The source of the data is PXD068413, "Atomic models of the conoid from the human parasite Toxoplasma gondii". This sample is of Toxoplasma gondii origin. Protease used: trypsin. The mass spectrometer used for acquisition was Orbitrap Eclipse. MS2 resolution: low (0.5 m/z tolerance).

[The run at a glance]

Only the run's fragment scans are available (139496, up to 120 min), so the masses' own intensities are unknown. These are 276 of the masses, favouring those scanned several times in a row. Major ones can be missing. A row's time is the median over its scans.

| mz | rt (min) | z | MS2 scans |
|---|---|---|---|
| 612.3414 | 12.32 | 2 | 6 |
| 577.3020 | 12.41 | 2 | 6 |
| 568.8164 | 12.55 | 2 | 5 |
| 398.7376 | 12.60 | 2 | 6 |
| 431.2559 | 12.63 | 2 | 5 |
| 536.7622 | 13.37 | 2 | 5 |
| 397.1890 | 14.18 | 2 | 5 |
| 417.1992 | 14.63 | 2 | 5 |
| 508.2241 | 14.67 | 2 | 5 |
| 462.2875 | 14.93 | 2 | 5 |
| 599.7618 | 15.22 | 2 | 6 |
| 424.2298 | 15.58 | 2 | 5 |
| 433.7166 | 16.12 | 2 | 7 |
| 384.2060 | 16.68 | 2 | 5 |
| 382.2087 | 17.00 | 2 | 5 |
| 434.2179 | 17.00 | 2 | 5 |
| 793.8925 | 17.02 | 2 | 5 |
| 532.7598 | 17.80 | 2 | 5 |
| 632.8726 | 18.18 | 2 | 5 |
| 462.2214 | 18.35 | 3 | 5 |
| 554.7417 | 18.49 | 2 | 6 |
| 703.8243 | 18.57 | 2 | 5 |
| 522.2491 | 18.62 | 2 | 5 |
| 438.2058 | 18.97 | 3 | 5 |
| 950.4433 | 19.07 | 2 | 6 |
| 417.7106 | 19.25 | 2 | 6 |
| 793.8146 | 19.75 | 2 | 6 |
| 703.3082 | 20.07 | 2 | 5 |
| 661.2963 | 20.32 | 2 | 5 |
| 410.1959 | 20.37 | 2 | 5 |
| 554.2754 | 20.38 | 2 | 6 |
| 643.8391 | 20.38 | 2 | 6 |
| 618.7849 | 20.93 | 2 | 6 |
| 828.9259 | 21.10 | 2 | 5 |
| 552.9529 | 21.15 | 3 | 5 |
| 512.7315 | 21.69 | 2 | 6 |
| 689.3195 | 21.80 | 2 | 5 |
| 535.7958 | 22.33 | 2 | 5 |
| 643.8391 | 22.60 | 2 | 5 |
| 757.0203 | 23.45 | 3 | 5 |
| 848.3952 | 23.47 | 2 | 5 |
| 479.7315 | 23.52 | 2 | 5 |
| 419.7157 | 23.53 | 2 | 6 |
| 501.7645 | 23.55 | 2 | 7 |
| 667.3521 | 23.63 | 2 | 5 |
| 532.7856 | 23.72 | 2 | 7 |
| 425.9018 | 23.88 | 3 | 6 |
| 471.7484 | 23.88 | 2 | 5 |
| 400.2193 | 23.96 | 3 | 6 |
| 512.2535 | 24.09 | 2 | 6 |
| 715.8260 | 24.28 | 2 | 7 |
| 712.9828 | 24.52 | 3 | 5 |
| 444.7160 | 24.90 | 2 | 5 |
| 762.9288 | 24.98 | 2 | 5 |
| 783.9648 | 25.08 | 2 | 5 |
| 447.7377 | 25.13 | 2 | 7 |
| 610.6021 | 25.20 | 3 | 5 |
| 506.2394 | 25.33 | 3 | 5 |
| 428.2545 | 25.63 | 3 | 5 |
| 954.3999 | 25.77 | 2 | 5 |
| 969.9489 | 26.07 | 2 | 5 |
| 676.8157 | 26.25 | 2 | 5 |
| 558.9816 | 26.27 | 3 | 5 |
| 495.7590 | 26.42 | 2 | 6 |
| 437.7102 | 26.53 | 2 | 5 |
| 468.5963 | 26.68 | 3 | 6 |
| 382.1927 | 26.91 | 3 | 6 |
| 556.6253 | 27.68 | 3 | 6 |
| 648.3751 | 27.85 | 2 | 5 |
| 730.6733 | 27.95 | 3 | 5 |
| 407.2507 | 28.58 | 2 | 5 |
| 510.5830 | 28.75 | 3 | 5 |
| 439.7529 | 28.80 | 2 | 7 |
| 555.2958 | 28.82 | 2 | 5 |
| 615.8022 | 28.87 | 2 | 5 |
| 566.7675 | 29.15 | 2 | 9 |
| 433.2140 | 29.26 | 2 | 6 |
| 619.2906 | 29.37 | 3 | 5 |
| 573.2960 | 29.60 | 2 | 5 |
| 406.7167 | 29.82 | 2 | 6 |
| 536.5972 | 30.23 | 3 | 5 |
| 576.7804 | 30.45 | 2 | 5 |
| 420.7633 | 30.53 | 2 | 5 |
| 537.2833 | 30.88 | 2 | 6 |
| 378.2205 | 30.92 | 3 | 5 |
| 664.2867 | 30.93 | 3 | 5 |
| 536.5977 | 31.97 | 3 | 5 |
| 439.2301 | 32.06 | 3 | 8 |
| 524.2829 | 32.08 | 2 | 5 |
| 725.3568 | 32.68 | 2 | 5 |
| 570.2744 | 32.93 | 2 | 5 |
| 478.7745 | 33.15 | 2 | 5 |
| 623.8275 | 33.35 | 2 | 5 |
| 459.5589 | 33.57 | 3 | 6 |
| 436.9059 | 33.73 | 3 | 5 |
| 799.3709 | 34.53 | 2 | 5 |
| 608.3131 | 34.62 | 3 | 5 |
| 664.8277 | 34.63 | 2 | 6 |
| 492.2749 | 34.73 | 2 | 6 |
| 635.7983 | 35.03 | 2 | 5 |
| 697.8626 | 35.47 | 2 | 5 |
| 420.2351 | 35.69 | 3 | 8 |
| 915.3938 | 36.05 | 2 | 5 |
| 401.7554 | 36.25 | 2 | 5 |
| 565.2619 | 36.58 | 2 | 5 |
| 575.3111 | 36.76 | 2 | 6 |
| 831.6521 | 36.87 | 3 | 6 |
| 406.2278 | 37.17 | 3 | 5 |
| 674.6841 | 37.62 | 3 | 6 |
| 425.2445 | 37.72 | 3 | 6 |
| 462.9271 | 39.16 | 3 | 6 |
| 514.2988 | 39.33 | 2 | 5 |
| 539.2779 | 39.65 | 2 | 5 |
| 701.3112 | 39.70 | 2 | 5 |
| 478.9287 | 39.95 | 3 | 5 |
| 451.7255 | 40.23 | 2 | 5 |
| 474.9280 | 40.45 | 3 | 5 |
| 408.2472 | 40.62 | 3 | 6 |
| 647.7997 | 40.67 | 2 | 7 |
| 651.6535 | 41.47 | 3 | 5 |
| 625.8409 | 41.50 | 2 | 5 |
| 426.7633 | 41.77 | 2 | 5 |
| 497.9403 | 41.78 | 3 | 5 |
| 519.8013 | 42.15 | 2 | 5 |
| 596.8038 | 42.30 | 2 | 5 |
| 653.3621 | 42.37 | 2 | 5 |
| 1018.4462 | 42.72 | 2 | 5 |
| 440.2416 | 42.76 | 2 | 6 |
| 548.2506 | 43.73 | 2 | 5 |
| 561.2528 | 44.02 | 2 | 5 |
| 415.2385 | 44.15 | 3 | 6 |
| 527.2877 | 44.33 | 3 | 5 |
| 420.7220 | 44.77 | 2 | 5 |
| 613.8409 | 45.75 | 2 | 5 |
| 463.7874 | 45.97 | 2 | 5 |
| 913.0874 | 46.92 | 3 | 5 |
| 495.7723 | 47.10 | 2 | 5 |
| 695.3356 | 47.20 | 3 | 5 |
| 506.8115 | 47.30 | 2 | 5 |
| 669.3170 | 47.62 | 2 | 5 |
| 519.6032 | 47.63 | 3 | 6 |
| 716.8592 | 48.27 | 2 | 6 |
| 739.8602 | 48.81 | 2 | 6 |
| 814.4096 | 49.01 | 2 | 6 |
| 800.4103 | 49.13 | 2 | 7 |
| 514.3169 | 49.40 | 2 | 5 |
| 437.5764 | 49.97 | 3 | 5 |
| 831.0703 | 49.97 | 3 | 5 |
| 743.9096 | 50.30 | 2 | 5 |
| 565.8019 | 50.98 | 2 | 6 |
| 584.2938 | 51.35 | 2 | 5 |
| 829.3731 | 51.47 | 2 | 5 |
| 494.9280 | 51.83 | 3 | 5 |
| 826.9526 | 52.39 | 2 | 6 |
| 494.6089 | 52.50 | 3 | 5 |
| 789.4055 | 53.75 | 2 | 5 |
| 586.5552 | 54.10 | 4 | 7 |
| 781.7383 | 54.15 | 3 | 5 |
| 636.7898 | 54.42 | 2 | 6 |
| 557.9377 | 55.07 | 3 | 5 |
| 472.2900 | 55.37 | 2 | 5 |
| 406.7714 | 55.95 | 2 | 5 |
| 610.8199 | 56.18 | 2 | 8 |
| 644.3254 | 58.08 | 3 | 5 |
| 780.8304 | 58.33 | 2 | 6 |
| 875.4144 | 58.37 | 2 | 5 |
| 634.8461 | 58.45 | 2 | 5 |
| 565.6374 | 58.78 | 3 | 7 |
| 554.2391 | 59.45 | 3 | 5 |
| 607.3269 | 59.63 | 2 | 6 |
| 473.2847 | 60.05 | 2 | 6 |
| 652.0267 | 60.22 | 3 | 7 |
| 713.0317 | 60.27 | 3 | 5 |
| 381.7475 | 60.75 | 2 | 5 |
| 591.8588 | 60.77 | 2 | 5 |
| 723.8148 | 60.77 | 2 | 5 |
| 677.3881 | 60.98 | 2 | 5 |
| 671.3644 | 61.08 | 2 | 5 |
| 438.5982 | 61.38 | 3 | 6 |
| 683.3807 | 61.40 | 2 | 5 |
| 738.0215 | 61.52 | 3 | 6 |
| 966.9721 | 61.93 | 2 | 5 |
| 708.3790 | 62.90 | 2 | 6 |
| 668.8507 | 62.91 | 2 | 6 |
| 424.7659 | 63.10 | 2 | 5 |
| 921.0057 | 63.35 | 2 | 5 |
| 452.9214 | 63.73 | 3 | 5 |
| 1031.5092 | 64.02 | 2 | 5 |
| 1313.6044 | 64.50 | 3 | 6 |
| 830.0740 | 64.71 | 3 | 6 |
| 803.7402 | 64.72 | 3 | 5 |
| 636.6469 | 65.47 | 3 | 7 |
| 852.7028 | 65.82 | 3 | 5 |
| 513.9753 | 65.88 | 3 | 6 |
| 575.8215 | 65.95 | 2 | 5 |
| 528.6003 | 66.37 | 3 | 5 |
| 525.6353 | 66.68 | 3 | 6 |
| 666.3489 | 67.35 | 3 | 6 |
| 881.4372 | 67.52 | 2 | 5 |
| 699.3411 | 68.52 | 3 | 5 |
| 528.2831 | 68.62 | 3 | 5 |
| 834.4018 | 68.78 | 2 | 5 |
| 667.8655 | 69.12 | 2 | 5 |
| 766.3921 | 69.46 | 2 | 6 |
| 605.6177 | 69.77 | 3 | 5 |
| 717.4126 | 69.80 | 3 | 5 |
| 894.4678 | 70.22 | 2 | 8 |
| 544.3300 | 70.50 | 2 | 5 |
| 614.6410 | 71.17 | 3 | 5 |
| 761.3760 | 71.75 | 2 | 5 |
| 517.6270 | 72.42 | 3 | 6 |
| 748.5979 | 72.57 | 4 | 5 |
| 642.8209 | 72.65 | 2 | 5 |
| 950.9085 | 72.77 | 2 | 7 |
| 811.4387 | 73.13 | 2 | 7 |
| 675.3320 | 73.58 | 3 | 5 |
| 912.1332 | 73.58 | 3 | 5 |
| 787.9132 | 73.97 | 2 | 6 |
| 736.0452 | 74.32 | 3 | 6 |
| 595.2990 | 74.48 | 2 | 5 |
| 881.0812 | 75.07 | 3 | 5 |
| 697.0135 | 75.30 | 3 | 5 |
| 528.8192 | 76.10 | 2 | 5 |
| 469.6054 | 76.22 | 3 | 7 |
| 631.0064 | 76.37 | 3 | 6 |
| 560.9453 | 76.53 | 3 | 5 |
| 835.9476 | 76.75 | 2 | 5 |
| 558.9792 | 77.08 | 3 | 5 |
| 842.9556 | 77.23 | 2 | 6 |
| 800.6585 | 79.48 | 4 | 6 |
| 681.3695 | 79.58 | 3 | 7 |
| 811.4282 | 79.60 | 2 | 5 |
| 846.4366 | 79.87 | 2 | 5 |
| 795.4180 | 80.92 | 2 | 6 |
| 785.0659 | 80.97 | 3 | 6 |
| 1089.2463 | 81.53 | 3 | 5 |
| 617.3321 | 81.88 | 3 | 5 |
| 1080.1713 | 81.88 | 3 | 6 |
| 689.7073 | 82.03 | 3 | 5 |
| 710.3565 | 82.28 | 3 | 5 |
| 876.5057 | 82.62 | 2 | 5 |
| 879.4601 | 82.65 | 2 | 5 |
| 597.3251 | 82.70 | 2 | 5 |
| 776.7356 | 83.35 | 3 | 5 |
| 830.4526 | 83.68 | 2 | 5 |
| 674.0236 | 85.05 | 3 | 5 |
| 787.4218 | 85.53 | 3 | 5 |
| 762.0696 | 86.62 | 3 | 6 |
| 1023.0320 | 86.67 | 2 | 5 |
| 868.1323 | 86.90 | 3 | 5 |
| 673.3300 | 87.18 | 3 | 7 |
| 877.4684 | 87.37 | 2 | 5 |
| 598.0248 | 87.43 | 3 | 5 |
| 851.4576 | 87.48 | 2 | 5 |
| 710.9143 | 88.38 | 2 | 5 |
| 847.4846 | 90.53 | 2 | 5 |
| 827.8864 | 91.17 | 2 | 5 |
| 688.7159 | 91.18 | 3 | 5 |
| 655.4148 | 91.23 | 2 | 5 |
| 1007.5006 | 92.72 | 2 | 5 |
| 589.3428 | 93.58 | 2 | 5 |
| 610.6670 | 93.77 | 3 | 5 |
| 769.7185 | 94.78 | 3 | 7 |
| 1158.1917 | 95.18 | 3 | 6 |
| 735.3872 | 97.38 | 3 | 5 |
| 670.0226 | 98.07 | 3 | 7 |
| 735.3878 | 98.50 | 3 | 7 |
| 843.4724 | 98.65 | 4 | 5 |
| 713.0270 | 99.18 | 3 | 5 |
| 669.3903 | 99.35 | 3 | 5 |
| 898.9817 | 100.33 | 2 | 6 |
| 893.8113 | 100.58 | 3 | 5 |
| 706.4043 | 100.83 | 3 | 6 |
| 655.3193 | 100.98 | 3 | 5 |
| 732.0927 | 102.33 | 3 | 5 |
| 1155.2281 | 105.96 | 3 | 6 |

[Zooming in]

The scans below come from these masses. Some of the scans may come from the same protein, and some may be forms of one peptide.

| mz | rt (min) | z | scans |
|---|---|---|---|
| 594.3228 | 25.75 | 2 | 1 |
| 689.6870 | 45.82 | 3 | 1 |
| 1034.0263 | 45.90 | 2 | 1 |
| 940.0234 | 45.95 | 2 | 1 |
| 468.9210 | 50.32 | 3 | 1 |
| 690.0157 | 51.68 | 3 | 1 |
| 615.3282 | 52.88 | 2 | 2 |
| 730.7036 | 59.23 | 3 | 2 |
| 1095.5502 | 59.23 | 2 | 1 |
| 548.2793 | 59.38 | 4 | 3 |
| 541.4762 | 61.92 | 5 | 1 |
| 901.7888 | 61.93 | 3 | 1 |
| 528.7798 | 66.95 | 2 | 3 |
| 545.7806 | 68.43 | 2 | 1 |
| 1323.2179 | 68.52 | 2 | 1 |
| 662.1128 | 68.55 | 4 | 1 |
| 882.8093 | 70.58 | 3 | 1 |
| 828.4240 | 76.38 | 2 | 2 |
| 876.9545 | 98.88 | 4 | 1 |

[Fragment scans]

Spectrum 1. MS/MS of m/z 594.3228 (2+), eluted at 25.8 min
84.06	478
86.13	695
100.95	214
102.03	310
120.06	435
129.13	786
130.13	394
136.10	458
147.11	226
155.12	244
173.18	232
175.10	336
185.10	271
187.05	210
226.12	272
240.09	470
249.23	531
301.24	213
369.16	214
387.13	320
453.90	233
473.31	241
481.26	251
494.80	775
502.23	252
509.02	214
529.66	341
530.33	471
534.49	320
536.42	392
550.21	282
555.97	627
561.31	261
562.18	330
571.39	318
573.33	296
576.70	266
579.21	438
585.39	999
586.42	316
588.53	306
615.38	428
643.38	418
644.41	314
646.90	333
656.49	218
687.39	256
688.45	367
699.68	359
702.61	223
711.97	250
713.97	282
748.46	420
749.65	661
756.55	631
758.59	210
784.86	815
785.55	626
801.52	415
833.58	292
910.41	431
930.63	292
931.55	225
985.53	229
Likeliest peptide: TTASAIIGPSGGR
Probability correct: 90%
From: Bax inhibitor 1, related protein (TGME49_255895, S8F3E8)
Peak annotations:
- 473.31: y5
- 530.33: y6
- 643.38: y7
- 756.55: y8
- 985.53: y11
- 185.10: b2-18
- 175.10: y1 or a2
- 585.39: precursor-18^2+
- 86.13: imm. L/I

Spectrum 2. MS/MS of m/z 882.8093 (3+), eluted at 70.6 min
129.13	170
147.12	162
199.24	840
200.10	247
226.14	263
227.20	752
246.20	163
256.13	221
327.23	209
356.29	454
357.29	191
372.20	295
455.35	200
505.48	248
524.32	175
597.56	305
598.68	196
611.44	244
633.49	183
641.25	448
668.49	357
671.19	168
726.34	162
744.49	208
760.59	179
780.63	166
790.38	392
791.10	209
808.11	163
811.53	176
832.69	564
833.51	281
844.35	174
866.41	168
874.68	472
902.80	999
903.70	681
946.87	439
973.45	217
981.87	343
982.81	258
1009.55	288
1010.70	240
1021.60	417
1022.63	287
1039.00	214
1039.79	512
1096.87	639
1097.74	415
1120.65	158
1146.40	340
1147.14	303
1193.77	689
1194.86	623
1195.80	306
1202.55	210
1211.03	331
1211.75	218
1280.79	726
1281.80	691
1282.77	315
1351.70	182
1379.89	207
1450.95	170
Likeliest peptide: LLEVDNASPQ[Deamidated]GAAVSPSPTGILRPAGK
Probability correct: 55%
Alternative assignments: LLEVDN[Deamidated]ASPQGAAVSPSPTGILRPAGK (confidence 25%); none of these (confidence 20%)
The peaks do not settle the modification site.
From: Uncharacterized protein (TGME49_230340, S8GB40), if the peptide is right
Peak annotations, taking the likeliest candidate:
- 147.12: y1
- 372.20: y4
- 811.53: y8
- 1009.55: y10
- 505.48: y10^2+
- 1193.77: y12
- 597.56: y12^2+
- 1280.79: y13
- 641.25: y13^2+
- 1379.89: y14
- 1450.95: y15
- 726.34: y15^2+
- 790.38: y17^2+
- 981.87: y21^2+
- 1039.00: y22^2+
- 1096.87: y23^2+
- 1146.40: y24^2+
- 1211.03: y25^2+
- 227.20: b2
- 356.29: b3
- 455.35: b4
- 129.13: y1-18
- 199.24: a2
- 946.87: y20^2+ or b20^2+
- 1194.86: y12 isotope
- 1281.80: y13 isotope

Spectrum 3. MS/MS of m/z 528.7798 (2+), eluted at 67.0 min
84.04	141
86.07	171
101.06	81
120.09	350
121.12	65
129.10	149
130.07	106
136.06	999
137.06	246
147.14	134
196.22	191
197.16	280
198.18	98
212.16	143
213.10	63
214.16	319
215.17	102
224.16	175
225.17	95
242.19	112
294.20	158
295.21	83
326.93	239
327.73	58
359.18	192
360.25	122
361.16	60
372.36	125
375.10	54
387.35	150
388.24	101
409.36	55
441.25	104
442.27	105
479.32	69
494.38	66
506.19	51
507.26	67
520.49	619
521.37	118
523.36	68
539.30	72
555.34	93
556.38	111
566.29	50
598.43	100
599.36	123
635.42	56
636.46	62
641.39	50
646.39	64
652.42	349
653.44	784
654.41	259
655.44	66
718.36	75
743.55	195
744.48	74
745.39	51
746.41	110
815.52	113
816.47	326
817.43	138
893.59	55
Likeliest peptide: QLYPNFFK
Probability correct: 99%
From: Bax inhibitor 1, related protein (TGME49_255895, S8F3E8)
Peak annotations:
- 147.14: y1
- 294.20: y2
- 441.25: y3
- 555.34: y4
- 652.42: y5
- 326.93: y5^2+
- 815.52: y6
- 242.19: b2
- 129.10: y1-18
- 635.42: y5-17
- 224.16: b2-18
- 387.35: b3-18
- 598.43: b5-18
- 599.36: b5-17
- 746.41: b6-17
- 893.59: b7-17
- 101.06: a1
- 214.16: a2
- 86.07: imm. L/I
- 120.09: imm. F
- 136.06: imm. Y

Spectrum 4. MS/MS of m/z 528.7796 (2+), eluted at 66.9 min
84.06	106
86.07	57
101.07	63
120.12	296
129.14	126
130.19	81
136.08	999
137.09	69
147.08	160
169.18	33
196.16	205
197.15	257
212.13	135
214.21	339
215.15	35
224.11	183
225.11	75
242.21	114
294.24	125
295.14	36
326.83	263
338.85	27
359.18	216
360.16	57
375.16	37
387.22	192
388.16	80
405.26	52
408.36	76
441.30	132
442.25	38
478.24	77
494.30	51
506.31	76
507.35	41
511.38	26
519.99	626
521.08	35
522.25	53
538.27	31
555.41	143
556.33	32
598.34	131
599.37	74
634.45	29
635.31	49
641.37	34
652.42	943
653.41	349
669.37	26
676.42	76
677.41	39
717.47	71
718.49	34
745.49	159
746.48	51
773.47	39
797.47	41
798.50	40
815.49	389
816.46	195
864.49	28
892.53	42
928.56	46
The same precursor as scan 3 and at about the same time. Recurring here: that scan's b2, y1, y2, y3, y4, y5, y5^2+ and y6.
Likeliest peptide: QLYPNFFK
Probability correct: 99%
From: Bax inhibitor 1, related protein (TGME49_255895, S8F3E8)
Peak annotations:
- 147.08: y1
- 294.24: y2
- 441.30: y3
- 555.41: y4
- 652.42: y5
- 326.83: y5^2+
- 815.49: y6
- 408.36: y6^2+
- 928.56: y7
- 242.21: b2
- 405.26: b3
- 129.14: y1-18
- 538.27: y4-17
- 635.31: y5-17
- 797.47: y6-18
- 224.11: b2-18
- 387.22: b3-18
- 598.34: b5-18
- 745.49: b6-18
- 892.53: b7-18
- 101.07: a1
- 214.21: a2
- 519.99: precursor-18^2+
- 86.07: imm. L/I
- 120.12: imm. F
- 136.08: imm. Y
- 442.25: y3 isotope
- 556.33: y4 isotope
- 653.41: y5 isotope
- 816.46: y6 isotope

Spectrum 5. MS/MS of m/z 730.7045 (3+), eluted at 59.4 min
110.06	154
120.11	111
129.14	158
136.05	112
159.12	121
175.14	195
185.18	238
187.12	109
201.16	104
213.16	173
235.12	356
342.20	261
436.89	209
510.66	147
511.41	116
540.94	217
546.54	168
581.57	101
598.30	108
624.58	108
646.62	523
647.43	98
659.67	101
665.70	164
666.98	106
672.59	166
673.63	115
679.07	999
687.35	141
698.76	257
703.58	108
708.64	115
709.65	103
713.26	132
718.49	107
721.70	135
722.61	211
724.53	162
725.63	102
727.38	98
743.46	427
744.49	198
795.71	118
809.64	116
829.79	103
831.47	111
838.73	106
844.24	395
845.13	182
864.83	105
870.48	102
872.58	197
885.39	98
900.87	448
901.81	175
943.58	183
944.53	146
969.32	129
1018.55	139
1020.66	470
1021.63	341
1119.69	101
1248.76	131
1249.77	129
Likeliest peptide: GVPHLSTFSLAHAEPGGDIER
Probability correct: 99%
From: Bax inhibitor 1, related protein (TGME49_255895, S8F3E8)
Peak annotations:
- 175.14: y1
- 743.46: y7
- 872.58: y8
- 436.89: y8^2+
- 943.58: y9
- 540.94: y10^2+
- 844.24: y16^2+
- 900.87: y17^2+
- 969.32: y18^2+
- 679.07: y19^3+
- 724.53: b14^2+
- 129.14: a2
- 646.62: y6 or y18^3+
- 110.06: imm. H
- 120.11: imm. F
- 744.49: y7 isotope

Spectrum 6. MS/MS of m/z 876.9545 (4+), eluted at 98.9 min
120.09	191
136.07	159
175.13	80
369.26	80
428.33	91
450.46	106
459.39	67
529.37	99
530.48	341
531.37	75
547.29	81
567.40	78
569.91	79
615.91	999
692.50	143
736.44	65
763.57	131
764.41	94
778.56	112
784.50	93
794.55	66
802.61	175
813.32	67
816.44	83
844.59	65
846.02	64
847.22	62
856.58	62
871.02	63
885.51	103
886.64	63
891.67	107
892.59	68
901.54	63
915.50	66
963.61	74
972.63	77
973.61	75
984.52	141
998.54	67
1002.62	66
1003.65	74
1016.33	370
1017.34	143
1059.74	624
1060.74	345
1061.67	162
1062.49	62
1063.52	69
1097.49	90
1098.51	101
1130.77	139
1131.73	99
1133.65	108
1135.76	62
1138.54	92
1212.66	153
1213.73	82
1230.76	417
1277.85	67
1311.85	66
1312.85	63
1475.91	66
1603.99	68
Likeliest peptide: VTPTADTTGASPLVYPSGVSPQTFAPAQAYAGILR
Probability correct: 90%
From: Uncharacterized protein (TGME49_230340, S8GB40)
Peak annotations:
- 175.13: y1
- 529.37: y5
- 692.50: y6
- 763.57: y7
- 891.67: y8
- 1059.74: y10
- 530.48: y10^2+
- 1130.77: y11
- 1277.85: y12
- 1603.99: y15
- 802.61: y15^2+
- 846.02: y16^2+
- 1016.33: y20^2+
- 1097.49: y21^2+
- 844.59: b9
- 915.50: b10
- 1002.62: b11
- 1212.66: b13
- 1311.85: b14
- 567.40: b6-18
- 984.52: b11-18
- 120.09: imm. F
- 136.07: imm. Y
- 892.59: y8 isotope
- 1060.74: y10 isotope
- 1131.73: y11 isotope
- 1213.73: b13 isotope
- 1312.85: b14 isotope

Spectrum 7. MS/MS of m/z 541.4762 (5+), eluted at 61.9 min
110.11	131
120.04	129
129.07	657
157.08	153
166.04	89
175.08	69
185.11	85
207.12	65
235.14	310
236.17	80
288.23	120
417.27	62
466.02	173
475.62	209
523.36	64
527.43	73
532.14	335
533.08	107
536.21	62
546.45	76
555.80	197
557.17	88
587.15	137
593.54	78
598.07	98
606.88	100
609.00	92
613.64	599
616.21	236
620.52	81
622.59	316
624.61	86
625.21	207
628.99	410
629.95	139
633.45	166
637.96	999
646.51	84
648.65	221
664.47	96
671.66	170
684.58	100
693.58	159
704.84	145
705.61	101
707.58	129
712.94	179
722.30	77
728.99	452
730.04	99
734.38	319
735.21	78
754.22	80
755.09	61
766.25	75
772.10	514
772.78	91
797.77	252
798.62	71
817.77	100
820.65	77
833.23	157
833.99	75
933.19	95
Against scan 5, this peptide measures about 513.25 Da heavier. The peaks in common include scan 5's y1. Moved by the same mass, divided by the ion's charge: scan 5's y8^2+ to 693.58 (y12^2+ here), y10^2+ to 797.77 (y14^2+ here).
Likeliest peptide: GVPHLSTFSLAHAEPGGDIERDEIR
Probability correct: 99%
From: Bax inhibitor 1, related protein (TGME49_255895, S8F3E8)
Peak annotations:
- 175.08: y1
- 288.23: y2
- 417.27: y3
- 532.14: y4
- 466.02: y7^2+
- 523.36: y8^2+
- 628.99: y11^2+
- 693.58: y12^2+
- 728.99: y13^2+
- 797.77: y14^2+
- 833.23: y15^2+
- 593.54: y16^3+
- 933.19: y17^2+
- 622.59: y17^3+
- 671.66: y18^3+
- 734.38: y20^3+
- 772.10: y21^3+
- 157.08: b2
- 624.61: b12^2+
- 772.78: b15^2+
- 129.07: a2
- 555.80: b11^2+ or y15^3+
- 110.11: imm. H
- 120.04: imm. F
- 533.08: y4 isotope

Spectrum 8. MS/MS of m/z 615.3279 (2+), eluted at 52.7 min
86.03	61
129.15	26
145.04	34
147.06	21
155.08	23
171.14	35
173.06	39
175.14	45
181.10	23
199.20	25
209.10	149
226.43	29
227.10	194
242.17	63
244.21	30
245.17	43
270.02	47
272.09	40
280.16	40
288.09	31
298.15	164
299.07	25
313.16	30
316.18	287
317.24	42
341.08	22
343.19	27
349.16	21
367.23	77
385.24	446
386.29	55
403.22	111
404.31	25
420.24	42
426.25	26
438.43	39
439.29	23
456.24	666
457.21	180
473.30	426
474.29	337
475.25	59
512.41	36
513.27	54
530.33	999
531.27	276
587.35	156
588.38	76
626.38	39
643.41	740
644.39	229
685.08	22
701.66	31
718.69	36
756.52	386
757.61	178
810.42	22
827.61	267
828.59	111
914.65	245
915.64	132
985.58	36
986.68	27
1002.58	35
Relative to scan 1, the neutral mass is about 42.01 Da heavier. The peaks in common include that scan's y5, y6, y7, y8 and y11.
Likeliest peptide: [Acetyl]-TTASAIIGPSGGR
Probability correct: 99%
From: Bax inhibitor 1, related protein (TGME49_255895, S8F3E8)
Peak annotations:
- 175.14: y1
- 473.30: y5
- 530.33: y6
- 643.41: y7
- 756.52: y8
- 827.61: y9
- 914.65: y10
- 985.58: y11
- 245.17: b2
- 316.18: b3
- 403.22: b4
- 587.35: b6
- 512.41: y6-18
- 513.27: y6-17
- 626.38: y7-17
- 810.42: y9-17
- 227.10: b2-18
- 298.15: b3-18
- 385.24: b4-18
- 456.24: b5-18
- 386.29: b4-18 isotope
- 404.31: b4 isotope
- 457.21: b5-18 isotope
- 531.27: y6 isotope
- 588.38: b6 isotope
- 644.39: y7 isotope
- 757.61: y8 isotope
- 828.59: y9 isotope
- 915.64: y10 isotope
- 986.68: y11 isotope

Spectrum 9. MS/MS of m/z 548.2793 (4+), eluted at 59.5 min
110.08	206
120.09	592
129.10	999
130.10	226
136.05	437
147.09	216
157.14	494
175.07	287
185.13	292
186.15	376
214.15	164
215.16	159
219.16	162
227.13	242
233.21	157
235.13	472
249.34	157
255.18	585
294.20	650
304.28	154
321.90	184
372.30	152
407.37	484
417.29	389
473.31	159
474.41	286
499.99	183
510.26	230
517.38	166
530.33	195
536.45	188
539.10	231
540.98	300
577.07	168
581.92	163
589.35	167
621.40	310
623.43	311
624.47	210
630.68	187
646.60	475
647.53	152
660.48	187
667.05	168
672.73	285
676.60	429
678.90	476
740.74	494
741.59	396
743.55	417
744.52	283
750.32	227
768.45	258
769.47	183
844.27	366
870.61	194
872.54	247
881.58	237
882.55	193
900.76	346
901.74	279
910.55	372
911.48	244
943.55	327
The same neutral mass as scan 5, at another charge and at about the same time. Shared peaks include that scan's y1, y7, y8, y9, y10^2+, y16^2+, y17^2+ and y19^3+.
Likeliest peptide: GVPHLSTFSLAHAEPGGDIER
Probability correct: 99%
From: Bax inhibitor 1, related protein (TGME49_255895, S8F3E8)
Peak annotations:
- 175.07: y1
- 304.28: y2
- 417.29: y3
- 589.35: y5
- 743.55: y7
- 372.30: y7^2+
- 872.54: y8
- 943.55: y9
- 540.98: y10^2+
- 676.60: y13^2+
- 750.32: y14^2+
- 844.27: y16^2+
- 900.76: y17^2+
- 678.90: y19^3+
- 157.14: b2
- 129.10: a2
- 646.60: y6 or y18^3+
- 110.08: imm. H
- 120.09: imm. F

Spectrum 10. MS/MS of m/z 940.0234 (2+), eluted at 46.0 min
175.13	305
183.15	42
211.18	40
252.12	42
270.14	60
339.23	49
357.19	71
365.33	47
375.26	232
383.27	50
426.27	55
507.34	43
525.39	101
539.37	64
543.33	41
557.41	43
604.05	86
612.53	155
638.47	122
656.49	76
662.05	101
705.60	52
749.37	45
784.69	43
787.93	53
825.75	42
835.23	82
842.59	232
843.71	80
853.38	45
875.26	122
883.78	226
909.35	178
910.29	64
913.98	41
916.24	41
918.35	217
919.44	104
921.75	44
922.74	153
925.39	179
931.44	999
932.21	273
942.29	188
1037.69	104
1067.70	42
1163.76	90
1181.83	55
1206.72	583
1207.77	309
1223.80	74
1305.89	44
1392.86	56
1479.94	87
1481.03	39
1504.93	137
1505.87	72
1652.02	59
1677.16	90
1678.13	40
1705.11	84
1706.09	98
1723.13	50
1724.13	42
Likeliest peptide: IPTASSVPQRPLQESLR
Probability correct: 99%
From: Uncharacterized protein (TGME49_230340, S8GB40)
Peak annotations:
- 175.13: y1
- 375.26: y3
- 842.59: y7
- 1223.80: y10
- 612.53: y10^2+
- 662.05: y11^2+
- 705.60: y12^2+
- 784.69: y14^2+
- 835.23: y15^2+
- 883.78: y16^2+
- 211.18: b2
- 383.27: b4
- 557.41: b6
- 656.49: b7
- 1037.69: b10
- 1504.93: b14
- 1705.11: b16
- 1206.72: y10-17
- 1305.89: y11-17
- 1392.86: y12-17
- 1479.94: y13-17
- 1652.02: y15-17
- 365.33: b4-18
- 539.37: b6-18
- 638.47: b7-18
- 183.15: a2
- 931.44: precursor-18^2+
- 843.71: y7 isotope
- 1207.77: y10-17 isotope
- 1481.03: y13-17 isotope
- 1505.87: b14 isotope
- 1706.09: b16 isotope

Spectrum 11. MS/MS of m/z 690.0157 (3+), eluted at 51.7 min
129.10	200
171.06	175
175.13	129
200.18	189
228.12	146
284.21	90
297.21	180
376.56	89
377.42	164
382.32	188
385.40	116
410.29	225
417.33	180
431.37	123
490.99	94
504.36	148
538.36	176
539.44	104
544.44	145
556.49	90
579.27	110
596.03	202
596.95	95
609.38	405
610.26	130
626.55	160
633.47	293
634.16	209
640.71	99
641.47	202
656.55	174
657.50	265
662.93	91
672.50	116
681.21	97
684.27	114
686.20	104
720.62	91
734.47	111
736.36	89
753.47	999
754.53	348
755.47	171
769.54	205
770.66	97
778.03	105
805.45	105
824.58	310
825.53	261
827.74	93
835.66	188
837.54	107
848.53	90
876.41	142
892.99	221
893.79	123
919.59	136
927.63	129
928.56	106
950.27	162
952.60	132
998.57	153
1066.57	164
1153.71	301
Likeliest peptide: VALN[Deamidated]DKDEALASAQHELSR
Probability correct: 90%
From: Uncharacterized protein (TGME49_230340, S8GB40)
Peak annotations:
- 175.13: y1
- 504.36: y4
- 641.47: y5
- 769.54: y6
- 385.40: y6^2+
- 927.63: y8
- 998.57: y9
- 556.49: y10^2+
- 656.55: y12^2+
- 778.03: y14^2+
- 835.66: y15^2+
- 892.99: y16^2+
- 596.03: y16^3+
- 171.06: b2
- 284.21: b3
- 382.32: b4-17
- 684.27: precursor-18^3+
- 770.66: y6 isotope

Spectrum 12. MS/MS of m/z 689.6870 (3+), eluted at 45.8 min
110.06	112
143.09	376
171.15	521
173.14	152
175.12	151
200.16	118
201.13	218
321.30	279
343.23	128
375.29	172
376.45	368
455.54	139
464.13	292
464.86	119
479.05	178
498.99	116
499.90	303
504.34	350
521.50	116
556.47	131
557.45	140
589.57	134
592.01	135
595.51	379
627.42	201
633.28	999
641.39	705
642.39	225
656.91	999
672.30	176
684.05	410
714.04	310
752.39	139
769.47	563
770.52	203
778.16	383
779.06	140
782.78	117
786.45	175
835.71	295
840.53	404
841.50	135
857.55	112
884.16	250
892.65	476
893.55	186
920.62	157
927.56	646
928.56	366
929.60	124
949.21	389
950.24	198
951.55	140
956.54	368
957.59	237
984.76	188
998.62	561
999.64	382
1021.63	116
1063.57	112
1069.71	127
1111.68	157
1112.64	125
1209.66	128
Compared with scan 11, the neutral mass is about 0.99 Da lighter. The peaks in common include that scan's y4, y6, y8, y9, y10^2+, y14^2+, y15^2+ and y16^2+.
Likeliest peptide: VALNDKDEALASAQHELSR
Probability correct: 99%
From: Uncharacterized protein (TGME49_230340, S8GB40)
Peak annotations:
- 175.12: y1
- 375.29: y3
- 504.34: y4
- 769.47: y6
- 840.53: y7
- 927.56: y8
- 998.62: y9
- 499.90: y9^2+
- 1111.68: y10
- 556.47: y10^2+
- 592.01: y11^2+
- 778.16: y14^2+
- 835.71: y15^2+
- 557.45: y15^3+
- 892.65: y16^2+
- 595.51: y16^3+
- 949.21: y17^2+
- 633.28: y17^3+
- 984.76: y18^2+
- 171.15: b2
- 956.54: b9
- 479.05: b9^2+
- 1069.71: b10
- 782.78: b15^2+
- 752.39: y6-17
- 1209.66: b12-18
- 143.09: a2
- 857.55: a8
- 321.30: b6^2+ or y5^2+
- 641.39: y5 or b6
- 714.04: y13^2+ or b14^2+
- 684.05: precursor-18^3+
- 110.06: imm. H
- 770.52: y6 isotope
- 841.50: y7 isotope
- 928.56: y8 isotope
- 957.59: b9 isotope
- 999.64: y9 isotope
- 1112.64: y10 isotope

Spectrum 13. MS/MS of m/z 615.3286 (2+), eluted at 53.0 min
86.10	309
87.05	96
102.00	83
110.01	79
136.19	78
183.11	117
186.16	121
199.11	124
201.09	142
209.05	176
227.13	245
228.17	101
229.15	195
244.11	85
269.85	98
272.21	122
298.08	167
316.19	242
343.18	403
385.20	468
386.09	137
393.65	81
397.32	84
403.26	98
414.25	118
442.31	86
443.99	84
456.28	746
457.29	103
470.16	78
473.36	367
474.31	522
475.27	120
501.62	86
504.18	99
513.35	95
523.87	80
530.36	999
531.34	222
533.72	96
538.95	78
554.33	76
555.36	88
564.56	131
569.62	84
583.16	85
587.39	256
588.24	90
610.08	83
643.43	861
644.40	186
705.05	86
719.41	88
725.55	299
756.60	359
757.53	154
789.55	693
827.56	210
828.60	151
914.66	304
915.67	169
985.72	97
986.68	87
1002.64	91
The same precursor as scan 8 and at about the same time. The peaks in common include that scan's b6, y5, y6, y7, y8, y9, y10 and y11.
Likeliest peptide: [Acetyl]-TTASAIIGPSGGR
Probability correct: 99%
From: Bax inhibitor 1, related protein (TGME49_255895, S8F3E8)
Peak annotations:
- 473.36: y5
- 530.36: y6
- 643.43: y7
- 756.60: y8
- 827.56: y9
- 914.66: y10
- 985.72: y11
- 316.19: b3
- 403.26: b4
- 474.31: b5
- 587.39: b6
- 272.21: y3-17
- 513.35: y6-17
- 227.13: b2-18
- 385.20: b4-18
- 456.28: b5-18
- 86.10: imm. L/I
- 386.09: b4-18 isotope
- 457.29: b5-18 isotope
- 475.27: b5 isotope
- 531.34: y6 isotope
- 588.24: b6 isotope
- 644.40: y7 isotope
- 915.67: y10 isotope

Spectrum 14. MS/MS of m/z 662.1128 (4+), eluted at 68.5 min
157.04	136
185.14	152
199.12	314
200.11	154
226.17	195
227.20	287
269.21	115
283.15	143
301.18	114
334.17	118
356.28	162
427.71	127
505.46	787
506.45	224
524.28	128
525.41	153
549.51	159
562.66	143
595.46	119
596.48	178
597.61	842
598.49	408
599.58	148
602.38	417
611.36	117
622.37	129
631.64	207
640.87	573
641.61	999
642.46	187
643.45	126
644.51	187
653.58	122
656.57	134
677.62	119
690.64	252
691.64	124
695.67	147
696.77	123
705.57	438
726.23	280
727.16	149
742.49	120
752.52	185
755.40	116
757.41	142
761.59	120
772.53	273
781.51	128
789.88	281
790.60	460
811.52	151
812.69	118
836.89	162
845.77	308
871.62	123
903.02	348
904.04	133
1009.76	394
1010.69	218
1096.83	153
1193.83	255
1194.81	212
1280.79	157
Likeliest peptide: LLEVDNASPQGAAVSPSPTGILRPAGK
Probability correct: 98%
From: Uncharacterized protein (TGME49_230340, S8GB40)
Peak annotations:
- 641.61: y6
- 811.52: y8
- 1009.76: y10
- 505.46: y10^2+
- 1096.83: y11
- 1193.83: y12
- 597.61: y12^2+
- 1280.79: y13
- 640.87: y13^2+
- 690.64: y14^2+
- 726.23: y15^2+
- 761.59: y16^2+
- 602.38: y19^3+
- 227.20: b2
- 356.28: b3
- 755.40: b7
- 199.12: a2
- 642.46: y6 isotope
- 1010.69: y10 isotope
- 1194.81: y12 isotope

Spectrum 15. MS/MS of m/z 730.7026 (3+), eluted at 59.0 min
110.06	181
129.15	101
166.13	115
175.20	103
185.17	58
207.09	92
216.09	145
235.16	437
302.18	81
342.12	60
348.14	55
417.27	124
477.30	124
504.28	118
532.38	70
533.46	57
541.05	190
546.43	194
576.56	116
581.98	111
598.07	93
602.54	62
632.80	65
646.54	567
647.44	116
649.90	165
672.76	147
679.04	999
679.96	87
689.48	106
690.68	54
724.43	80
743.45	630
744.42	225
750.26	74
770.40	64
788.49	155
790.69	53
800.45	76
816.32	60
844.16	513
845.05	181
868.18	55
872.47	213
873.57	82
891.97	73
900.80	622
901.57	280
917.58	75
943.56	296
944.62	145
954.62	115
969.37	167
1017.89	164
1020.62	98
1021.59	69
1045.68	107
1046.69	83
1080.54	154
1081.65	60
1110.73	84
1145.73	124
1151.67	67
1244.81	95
Same neutral mass as scan 9, at another charge and at about the same time. Recurring here: that scan's y7, y8, y9, y10^2+, y14^2+, y16^2+, y17^2+ and y19^3+.
Likeliest peptide: GVPHLSTFSLAHAEPGGDIER
Probability correct: 99%
From: Bax inhibitor 1, related protein (TGME49_255895, S8F3E8)
Peak annotations:
- 175.20: y1
- 417.27: y3
- 532.38: y4
- 743.45: y7
- 872.47: y8
- 943.56: y9
- 1080.54: y10
- 541.05: y10^2+
- 1151.67: y11
- 576.56: y11^2+
- 632.80: y12^2+
- 750.26: y14^2+
- 800.45: y15^2+
- 844.16: y16^2+
- 900.80: y17^2+
- 969.37: y18^2+
- 1017.89: y19^2+
- 679.04: y19^3+
- 504.28: b5
- 1110.73: b11
- 724.43: b14^2+
- 129.15: a2
- 646.54: y18^3+ or y6
- 672.76: b20^3+ or y19-18^3+
- 110.06: imm. H
- 744.42: y7 isotope
- 873.57: y8 isotope
- 944.62: y9 isotope
- 1081.65: y10 isotope

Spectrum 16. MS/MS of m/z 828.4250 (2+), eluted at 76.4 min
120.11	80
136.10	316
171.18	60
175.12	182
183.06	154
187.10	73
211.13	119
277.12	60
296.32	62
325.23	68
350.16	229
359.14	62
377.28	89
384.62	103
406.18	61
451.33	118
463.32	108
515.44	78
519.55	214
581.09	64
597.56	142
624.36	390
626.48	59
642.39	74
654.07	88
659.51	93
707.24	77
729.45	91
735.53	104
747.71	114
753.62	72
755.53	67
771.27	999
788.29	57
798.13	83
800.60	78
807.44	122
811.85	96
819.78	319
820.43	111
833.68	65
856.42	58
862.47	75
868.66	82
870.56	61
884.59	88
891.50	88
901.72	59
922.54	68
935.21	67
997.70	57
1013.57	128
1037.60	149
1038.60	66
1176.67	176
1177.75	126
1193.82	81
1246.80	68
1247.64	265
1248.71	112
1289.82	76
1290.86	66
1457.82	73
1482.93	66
Likeliest peptide: DAYLYELESQLRR
Probability correct: 99%
From: Uncharacterized protein (TGME49_230340, S8GB40)
Peak annotations:
- 175.12: y1
- 659.51: y5
- 788.29: y6
- 901.72: y7
- 451.33: y7^2+
- 1193.82: y9
- 597.56: y9^2+
- 654.07: y10^2+
- 735.53: y11^2+
- 771.27: y12^2+
- 187.10: b2
- 350.16: b3
- 463.32: b4
- 626.48: b5
- 755.53: b6
- 868.66: b7
- 997.70: b8
- 642.39: y5-17
- 884.59: y7-17
- 1013.57: y8-17
- 1176.67: y9-17
- 1289.82: y10-17
- 819.78: precursor-18^2+
- 136.10: imm. Y
- 1177.75: y9-17 isotope
- 1290.86: y10-17 isotope

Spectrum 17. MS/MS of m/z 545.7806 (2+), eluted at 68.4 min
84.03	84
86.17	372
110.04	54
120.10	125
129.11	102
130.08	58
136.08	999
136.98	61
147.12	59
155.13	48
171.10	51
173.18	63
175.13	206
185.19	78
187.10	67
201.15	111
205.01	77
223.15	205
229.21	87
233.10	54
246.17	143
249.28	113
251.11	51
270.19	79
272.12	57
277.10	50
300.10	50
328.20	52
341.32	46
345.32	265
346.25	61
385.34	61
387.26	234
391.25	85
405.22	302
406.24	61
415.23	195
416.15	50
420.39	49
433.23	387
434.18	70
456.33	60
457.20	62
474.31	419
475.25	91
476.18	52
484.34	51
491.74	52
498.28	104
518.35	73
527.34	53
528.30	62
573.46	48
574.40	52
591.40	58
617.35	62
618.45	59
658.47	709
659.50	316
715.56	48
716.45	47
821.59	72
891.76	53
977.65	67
Likeliest peptide: [Gln->pyro-Glu]-QASYLAEVAR
Probability correct: 99%
From: Uncharacterized protein (TGME49_230340, S8GB40)
Peak annotations:
- 175.13: y1
- 246.17: y2
- 345.32: y3
- 474.31: y4
- 658.47: y6
- 821.59: y7
- 270.19: b3
- 433.23: b4
- 617.35: b6
- 229.21: y2-17
- 328.20: y3-17
- 456.33: y4-18
- 457.20: y4-17
- 527.34: y5-18
- 415.23: b4-18
- 84.03: a1
- 155.13: a2
- 405.22: a4
- 518.35: a5
- 86.17: imm. L/I
- 136.08: imm. Y
- 434.18: b4 isotope
- 475.25: y4 isotope
- 659.50: y6 isotope

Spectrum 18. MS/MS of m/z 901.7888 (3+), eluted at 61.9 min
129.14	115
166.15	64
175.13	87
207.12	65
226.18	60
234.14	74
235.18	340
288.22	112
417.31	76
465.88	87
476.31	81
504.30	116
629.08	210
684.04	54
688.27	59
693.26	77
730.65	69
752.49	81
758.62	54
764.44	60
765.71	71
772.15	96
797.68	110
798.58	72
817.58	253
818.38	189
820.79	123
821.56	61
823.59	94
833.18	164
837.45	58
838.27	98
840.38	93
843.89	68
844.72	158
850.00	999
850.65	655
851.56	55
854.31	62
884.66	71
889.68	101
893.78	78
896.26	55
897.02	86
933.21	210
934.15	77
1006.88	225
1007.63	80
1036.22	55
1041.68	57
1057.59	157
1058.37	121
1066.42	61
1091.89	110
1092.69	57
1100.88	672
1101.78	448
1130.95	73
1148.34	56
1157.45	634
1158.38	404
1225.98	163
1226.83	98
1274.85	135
The same neutral mass as scan 7, in a different charge state and at about the same time. The peaks in common include scan 7's y2, y3, y7^2+, y11^2+, y12^2+, y14^2+, y15^2+ and y17^2+.
Likeliest peptide: GVPHLSTFSLAHAEPGGDIERDEIR
Probability correct: 99%
From: Bax inhibitor 1, related protein (TGME49_255895, S8F3E8)
Peak annotations:
- 175.13: y1
- 288.22: y2
- 417.31: y3
- 688.27: y5
- 465.88: y7^2+
- 629.08: y11^2+
- 693.26: y12^2+
- 797.68: y14^2+
- 833.18: y15^2+
- 889.68: y16^2+
- 933.21: y17^2+
- 1006.88: y18^2+
- 1100.88: y20^2+
- 1157.45: y21^2+
- 1225.98: y22^2+
- 850.00: y23^3+
- 504.30: b5
- 129.14: a2
- 226.18: a3
- 476.31: a5
- 817.58: y6 or y22^3+

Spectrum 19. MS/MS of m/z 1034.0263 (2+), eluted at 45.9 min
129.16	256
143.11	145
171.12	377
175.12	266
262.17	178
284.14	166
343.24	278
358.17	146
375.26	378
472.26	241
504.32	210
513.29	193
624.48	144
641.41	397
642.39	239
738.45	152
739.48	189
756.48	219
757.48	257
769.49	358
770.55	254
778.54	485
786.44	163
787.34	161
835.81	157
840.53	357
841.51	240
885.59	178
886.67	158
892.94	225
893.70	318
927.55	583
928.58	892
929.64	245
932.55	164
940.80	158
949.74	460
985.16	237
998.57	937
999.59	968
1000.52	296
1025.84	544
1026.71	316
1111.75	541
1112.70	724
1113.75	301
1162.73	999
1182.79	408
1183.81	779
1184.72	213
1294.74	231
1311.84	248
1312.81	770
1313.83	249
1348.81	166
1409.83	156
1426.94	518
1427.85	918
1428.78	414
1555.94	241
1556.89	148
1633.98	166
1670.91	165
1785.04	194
The same neutral mass as scan 12, at another charge and at about the same time. Shared peaks include that scan's y3, y4, y6, y7, y8, y9, y10 and y15^2+.
Likeliest peptide: VALNDKDEALASAQHELSR
Probability correct: 99%
From: Uncharacterized protein (TGME49_230340, S8GB40)
Peak annotations:
- 175.12: y1
- 262.17: y2
- 375.26: y3
- 504.32: y4
- 769.49: y6
- 840.53: y7
- 927.55: y8
- 998.57: y9
- 1111.75: y10
- 1182.79: y11
- 1311.84: y12
- 835.81: y15^2+
- 171.12: b2
- 284.14: b3
- 513.29: b5
- 756.48: b7
- 885.59: b8
- 1294.74: y12-17
- 738.45: b7-18
- 739.48: b7-17
- 143.11: a2
- 624.48: b6-17 or y5-17
- 641.41: y5 or b6
- 1409.83: b14-17 or y13-17
- 1426.94: y13 or b14
- 841.51: y7 isotope

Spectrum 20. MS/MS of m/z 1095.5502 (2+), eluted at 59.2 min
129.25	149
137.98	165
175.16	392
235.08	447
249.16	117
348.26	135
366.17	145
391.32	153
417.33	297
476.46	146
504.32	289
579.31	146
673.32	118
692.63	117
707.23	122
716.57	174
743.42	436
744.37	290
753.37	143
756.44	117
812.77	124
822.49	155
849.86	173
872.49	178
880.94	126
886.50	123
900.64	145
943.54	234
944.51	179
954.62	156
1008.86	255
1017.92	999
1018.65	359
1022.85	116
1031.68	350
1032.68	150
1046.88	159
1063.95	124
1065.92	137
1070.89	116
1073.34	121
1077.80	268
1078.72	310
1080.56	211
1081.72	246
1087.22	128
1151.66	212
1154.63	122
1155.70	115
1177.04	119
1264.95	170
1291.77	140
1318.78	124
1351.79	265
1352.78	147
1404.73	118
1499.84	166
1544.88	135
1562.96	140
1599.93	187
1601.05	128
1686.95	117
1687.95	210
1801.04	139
The same neutral mass as scan 15, at another charge and at about the same time. The peaks in common include scan 15's y3, y7, y8, y9, y10, y11, y17^2+ and y19^2+.
Likeliest peptide: GVPHLSTFSLAHAEPGGDIER
Probability correct: 99%
From: Bax inhibitor 1, related protein (TGME49_255895, S8F3E8)
Peak annotations:
- 175.16: y1
- 417.33: y3
- 743.42: y7
- 872.49: y8
- 943.54: y9
- 1080.56: y10
- 1151.66: y11
- 1351.79: y13
- 1599.93: y15
- 1686.95: y16
- 900.64: y17^2+
- 1017.92: y19^2+
- 391.32: b4
- 504.32: b5
- 1318.78: b13
- 1544.88: b15
- 822.49: b8-17
- 129.25: a2
- 476.46: a5
- 944.51: y9 isotope
- 1352.78: y13 isotope
- 1601.05: y15 isotope

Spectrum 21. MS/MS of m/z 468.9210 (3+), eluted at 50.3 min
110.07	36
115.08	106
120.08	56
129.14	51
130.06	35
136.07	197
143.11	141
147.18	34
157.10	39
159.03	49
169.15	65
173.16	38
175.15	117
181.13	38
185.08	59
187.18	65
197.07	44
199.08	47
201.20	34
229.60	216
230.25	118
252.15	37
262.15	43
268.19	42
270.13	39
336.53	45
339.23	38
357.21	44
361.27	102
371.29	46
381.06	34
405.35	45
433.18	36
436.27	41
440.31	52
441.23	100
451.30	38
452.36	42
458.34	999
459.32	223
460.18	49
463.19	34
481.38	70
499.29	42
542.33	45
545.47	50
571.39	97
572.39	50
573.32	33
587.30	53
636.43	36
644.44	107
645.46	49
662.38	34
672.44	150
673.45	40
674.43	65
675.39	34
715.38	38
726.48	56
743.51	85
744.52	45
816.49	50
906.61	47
Likeliest peptide: AASPTAYATLPVSR
Probability correct: 99%
From: Uncharacterized protein (TGME49_230340, S8GB40)
Peak annotations:
- 175.15: y1
- 262.15: y2
- 361.27: y3
- 458.34: y4
- 229.60: y4^2+
- 571.39: y5
- 672.44: y6
- 743.51: y7
- 906.61: y8
- 143.11: b2
- 230.25: b3
- 499.29: b6
- 662.38: b7
- 157.10: y1-18
- 440.31: y4-18
- 441.23: y4-17
- 644.44: b7-18
- 715.38: b8-18
- 115.08: a2
- 136.07: imm. Y
- 459.32: y4 isotope
- 645.46: b7-18 isotope
- 673.45: y6 isotope
- 744.52: y7 isotope

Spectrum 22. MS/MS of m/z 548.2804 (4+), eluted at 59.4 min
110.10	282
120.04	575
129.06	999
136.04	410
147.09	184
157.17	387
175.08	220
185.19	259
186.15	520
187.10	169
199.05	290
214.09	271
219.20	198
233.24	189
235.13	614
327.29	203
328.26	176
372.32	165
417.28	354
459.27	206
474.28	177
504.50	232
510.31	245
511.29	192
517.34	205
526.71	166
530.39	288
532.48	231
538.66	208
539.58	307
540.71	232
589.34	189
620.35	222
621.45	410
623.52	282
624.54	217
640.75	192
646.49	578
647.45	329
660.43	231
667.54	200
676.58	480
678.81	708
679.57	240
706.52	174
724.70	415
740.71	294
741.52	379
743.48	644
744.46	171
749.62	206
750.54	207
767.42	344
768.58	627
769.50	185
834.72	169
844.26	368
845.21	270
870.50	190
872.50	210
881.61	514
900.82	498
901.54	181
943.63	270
Same neutral mass as scan 5, at another charge and at about the same time. Recurring here: that scan's b14^2+, y1, y7, y8, y9, y16^2+, y17^2+ and y19^3+.
Likeliest peptide: GVPHLSTFSLAHAEPGGDIER
Probability correct: 99%
From: Bax inhibitor 1, related protein (TGME49_255895, S8F3E8)
Peak annotations:
- 175.08: y1
- 417.28: y3
- 532.48: y4
- 589.34: y5
- 646.49: y6
- 743.48: y7
- 372.32: y7^2+
- 872.50: y8
- 943.63: y9
- 676.58: y13^2+
- 844.26: y16^2+
- 900.82: y17^2+
- 678.81: y19^3+
- 157.17: b2
- 504.50: b5
- 724.70: b14^2+
- 129.06: a2
- 110.10: imm. H
- 120.04: imm. F
- 744.46: y7 isotope

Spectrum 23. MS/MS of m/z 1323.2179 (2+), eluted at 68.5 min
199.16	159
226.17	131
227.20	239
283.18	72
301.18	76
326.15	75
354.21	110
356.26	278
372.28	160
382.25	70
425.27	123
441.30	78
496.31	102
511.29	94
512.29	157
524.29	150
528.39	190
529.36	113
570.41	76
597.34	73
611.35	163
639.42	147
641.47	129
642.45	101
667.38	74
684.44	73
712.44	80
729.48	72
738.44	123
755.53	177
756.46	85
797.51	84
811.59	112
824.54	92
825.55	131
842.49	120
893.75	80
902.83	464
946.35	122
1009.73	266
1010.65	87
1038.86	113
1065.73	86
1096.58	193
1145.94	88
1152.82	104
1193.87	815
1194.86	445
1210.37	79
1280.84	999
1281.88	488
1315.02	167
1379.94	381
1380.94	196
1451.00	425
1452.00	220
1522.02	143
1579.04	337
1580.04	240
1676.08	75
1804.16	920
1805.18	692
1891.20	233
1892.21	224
Same neutral mass as scan 14, at another charge and at about the same time. Recurring here: scan 14's b2, b3, b7, y6, y8, y10, y12 and y13.
Likeliest peptide: LLEVDNASPQGAAVSPSPTGILRPAGK
Probability correct: 99%
From: Uncharacterized protein (TGME49_230340, S8GB40)
Peak annotations:
- 372.28: y4
- 528.39: y5
- 641.47: y6
- 811.59: y8
- 1009.73: y10
- 1193.87: y12
- 1280.84: y13
- 1379.94: y14
- 1451.00: y15
- 1522.02: y16
- 1579.04: y17
- 1804.16: y19
- 902.83: y19^2+
- 1891.20: y20
- 946.35: y20^2+
- 1038.86: y22^2+
- 1145.94: y24^2+
- 1210.37: y25^2+
- 227.20: b2
- 356.26: b3
- 570.41: b5
- 684.44: b6
- 755.53: b7
- 842.49: b8
- 893.75: y19-18^2+
- 667.38: b6-17
- 738.44: b7-17
- 824.54: b8-18
- 825.55: b8-17
- 199.16: a2
- 756.46: b7 isotope
- 1010.65: y10 isotope
- 1194.86: y12 isotope
- 1281.88: y13 isotope
- 1380.94: y14 isotope
- 1452.00: y15 isotope
- 1580.04: y17 isotope
- 1805.18: y19 isotope
- 1892.21: y20 isotope

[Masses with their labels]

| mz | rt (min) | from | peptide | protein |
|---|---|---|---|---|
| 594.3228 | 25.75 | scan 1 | TTASAIIGPSGGR | Bax inhibitor 1, related protein (S8F3E8) |
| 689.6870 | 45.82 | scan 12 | VALNDKDEALASAQHELSR | Uncharacterized protein (S8GB40) |
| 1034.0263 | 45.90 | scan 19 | VALNDKDEALASAQHELSR | Uncharacterized protein (S8GB40) |
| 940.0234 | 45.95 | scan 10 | IPTASSVPQRPLQESLR | Uncharacterized protein (S8GB40) |
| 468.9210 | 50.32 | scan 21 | AASPTAYATLPVSR | Uncharacterized protein (S8GB40) |
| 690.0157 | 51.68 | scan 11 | VALN[Deamidated]DKDEALASAQHELSR | Uncharacterized protein (S8GB40) |
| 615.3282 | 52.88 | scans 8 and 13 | [Acetyl]-TTASAIIGPSGGR | Bax inhibitor 1, related protein (S8F3E8) |
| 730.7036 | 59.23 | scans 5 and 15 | GVPHLSTFSLAHAEPGGDIER | Bax inhibitor 1, related protein (S8F3E8) |
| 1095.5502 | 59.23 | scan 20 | GVPHLSTFSLAHAEPGGDIER | Bax inhibitor 1, related protein (S8F3E8) |
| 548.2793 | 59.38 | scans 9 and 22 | GVPHLSTFSLAHAEPGGDIER | Bax inhibitor 1, related protein (S8F3E8) |
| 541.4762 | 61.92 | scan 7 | GVPHLSTFSLAHAEPGGDIERDEIR | Bax inhibitor 1, related protein (S8F3E8) |
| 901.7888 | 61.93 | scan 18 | GVPHLSTFSLAHAEPGGDIERDEIR | Bax inhibitor 1, related protein (S8F3E8) |
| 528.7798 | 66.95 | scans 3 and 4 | QLYPNFFK | Bax inhibitor 1, related protein (S8F3E8) |
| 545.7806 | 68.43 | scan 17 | [Gln->pyro-Glu]-QASYLAEVAR | Uncharacterized protein (S8GB40) |
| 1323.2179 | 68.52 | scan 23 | LLEVDNASPQGAAVSPSPTGILRPAGK | Uncharacterized protein (S8GB40) |
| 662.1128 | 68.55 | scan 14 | LLEVDNASPQGAAVSPSPTGILRPAGK | Uncharacterized protein (S8GB40) |
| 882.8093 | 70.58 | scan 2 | LLEVDNASPQ[Deamidated]GAAVSPSPTGILRPAGK (uncertain) | Uncharacterized protein (S8GB40), if the peptide is right |
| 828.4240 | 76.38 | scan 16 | DAYLYELESQLRR | Uncharacterized protein (S8GB40) |
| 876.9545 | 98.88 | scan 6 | VTPTADTTGASPLVYPSGVSPQTFAPAQAYAGILR | Uncharacterized protein (S8GB40) |

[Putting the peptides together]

- Scans 1, 3, 4, 5, 7, 8, 9, 13, 15, 18, 20 and 22: 4 peptides of Bax inhibitor 1, related protein (TGME49_255895, S8F3E8). These scans cover residues 2-14, 21-28 and 77-101 of its 556 residues.
- Scans 6, 10, 11, 12, 14, 16, 17, 19, 21 and 23: 7 peptides of Uncharacterized protein (TGME49_230340, S8GB40). These scans cover residues 691-703, 709-718, 735-753, 810-853, 864-898 and 917-930 of its 949 residues. Scan 2 may belong here too.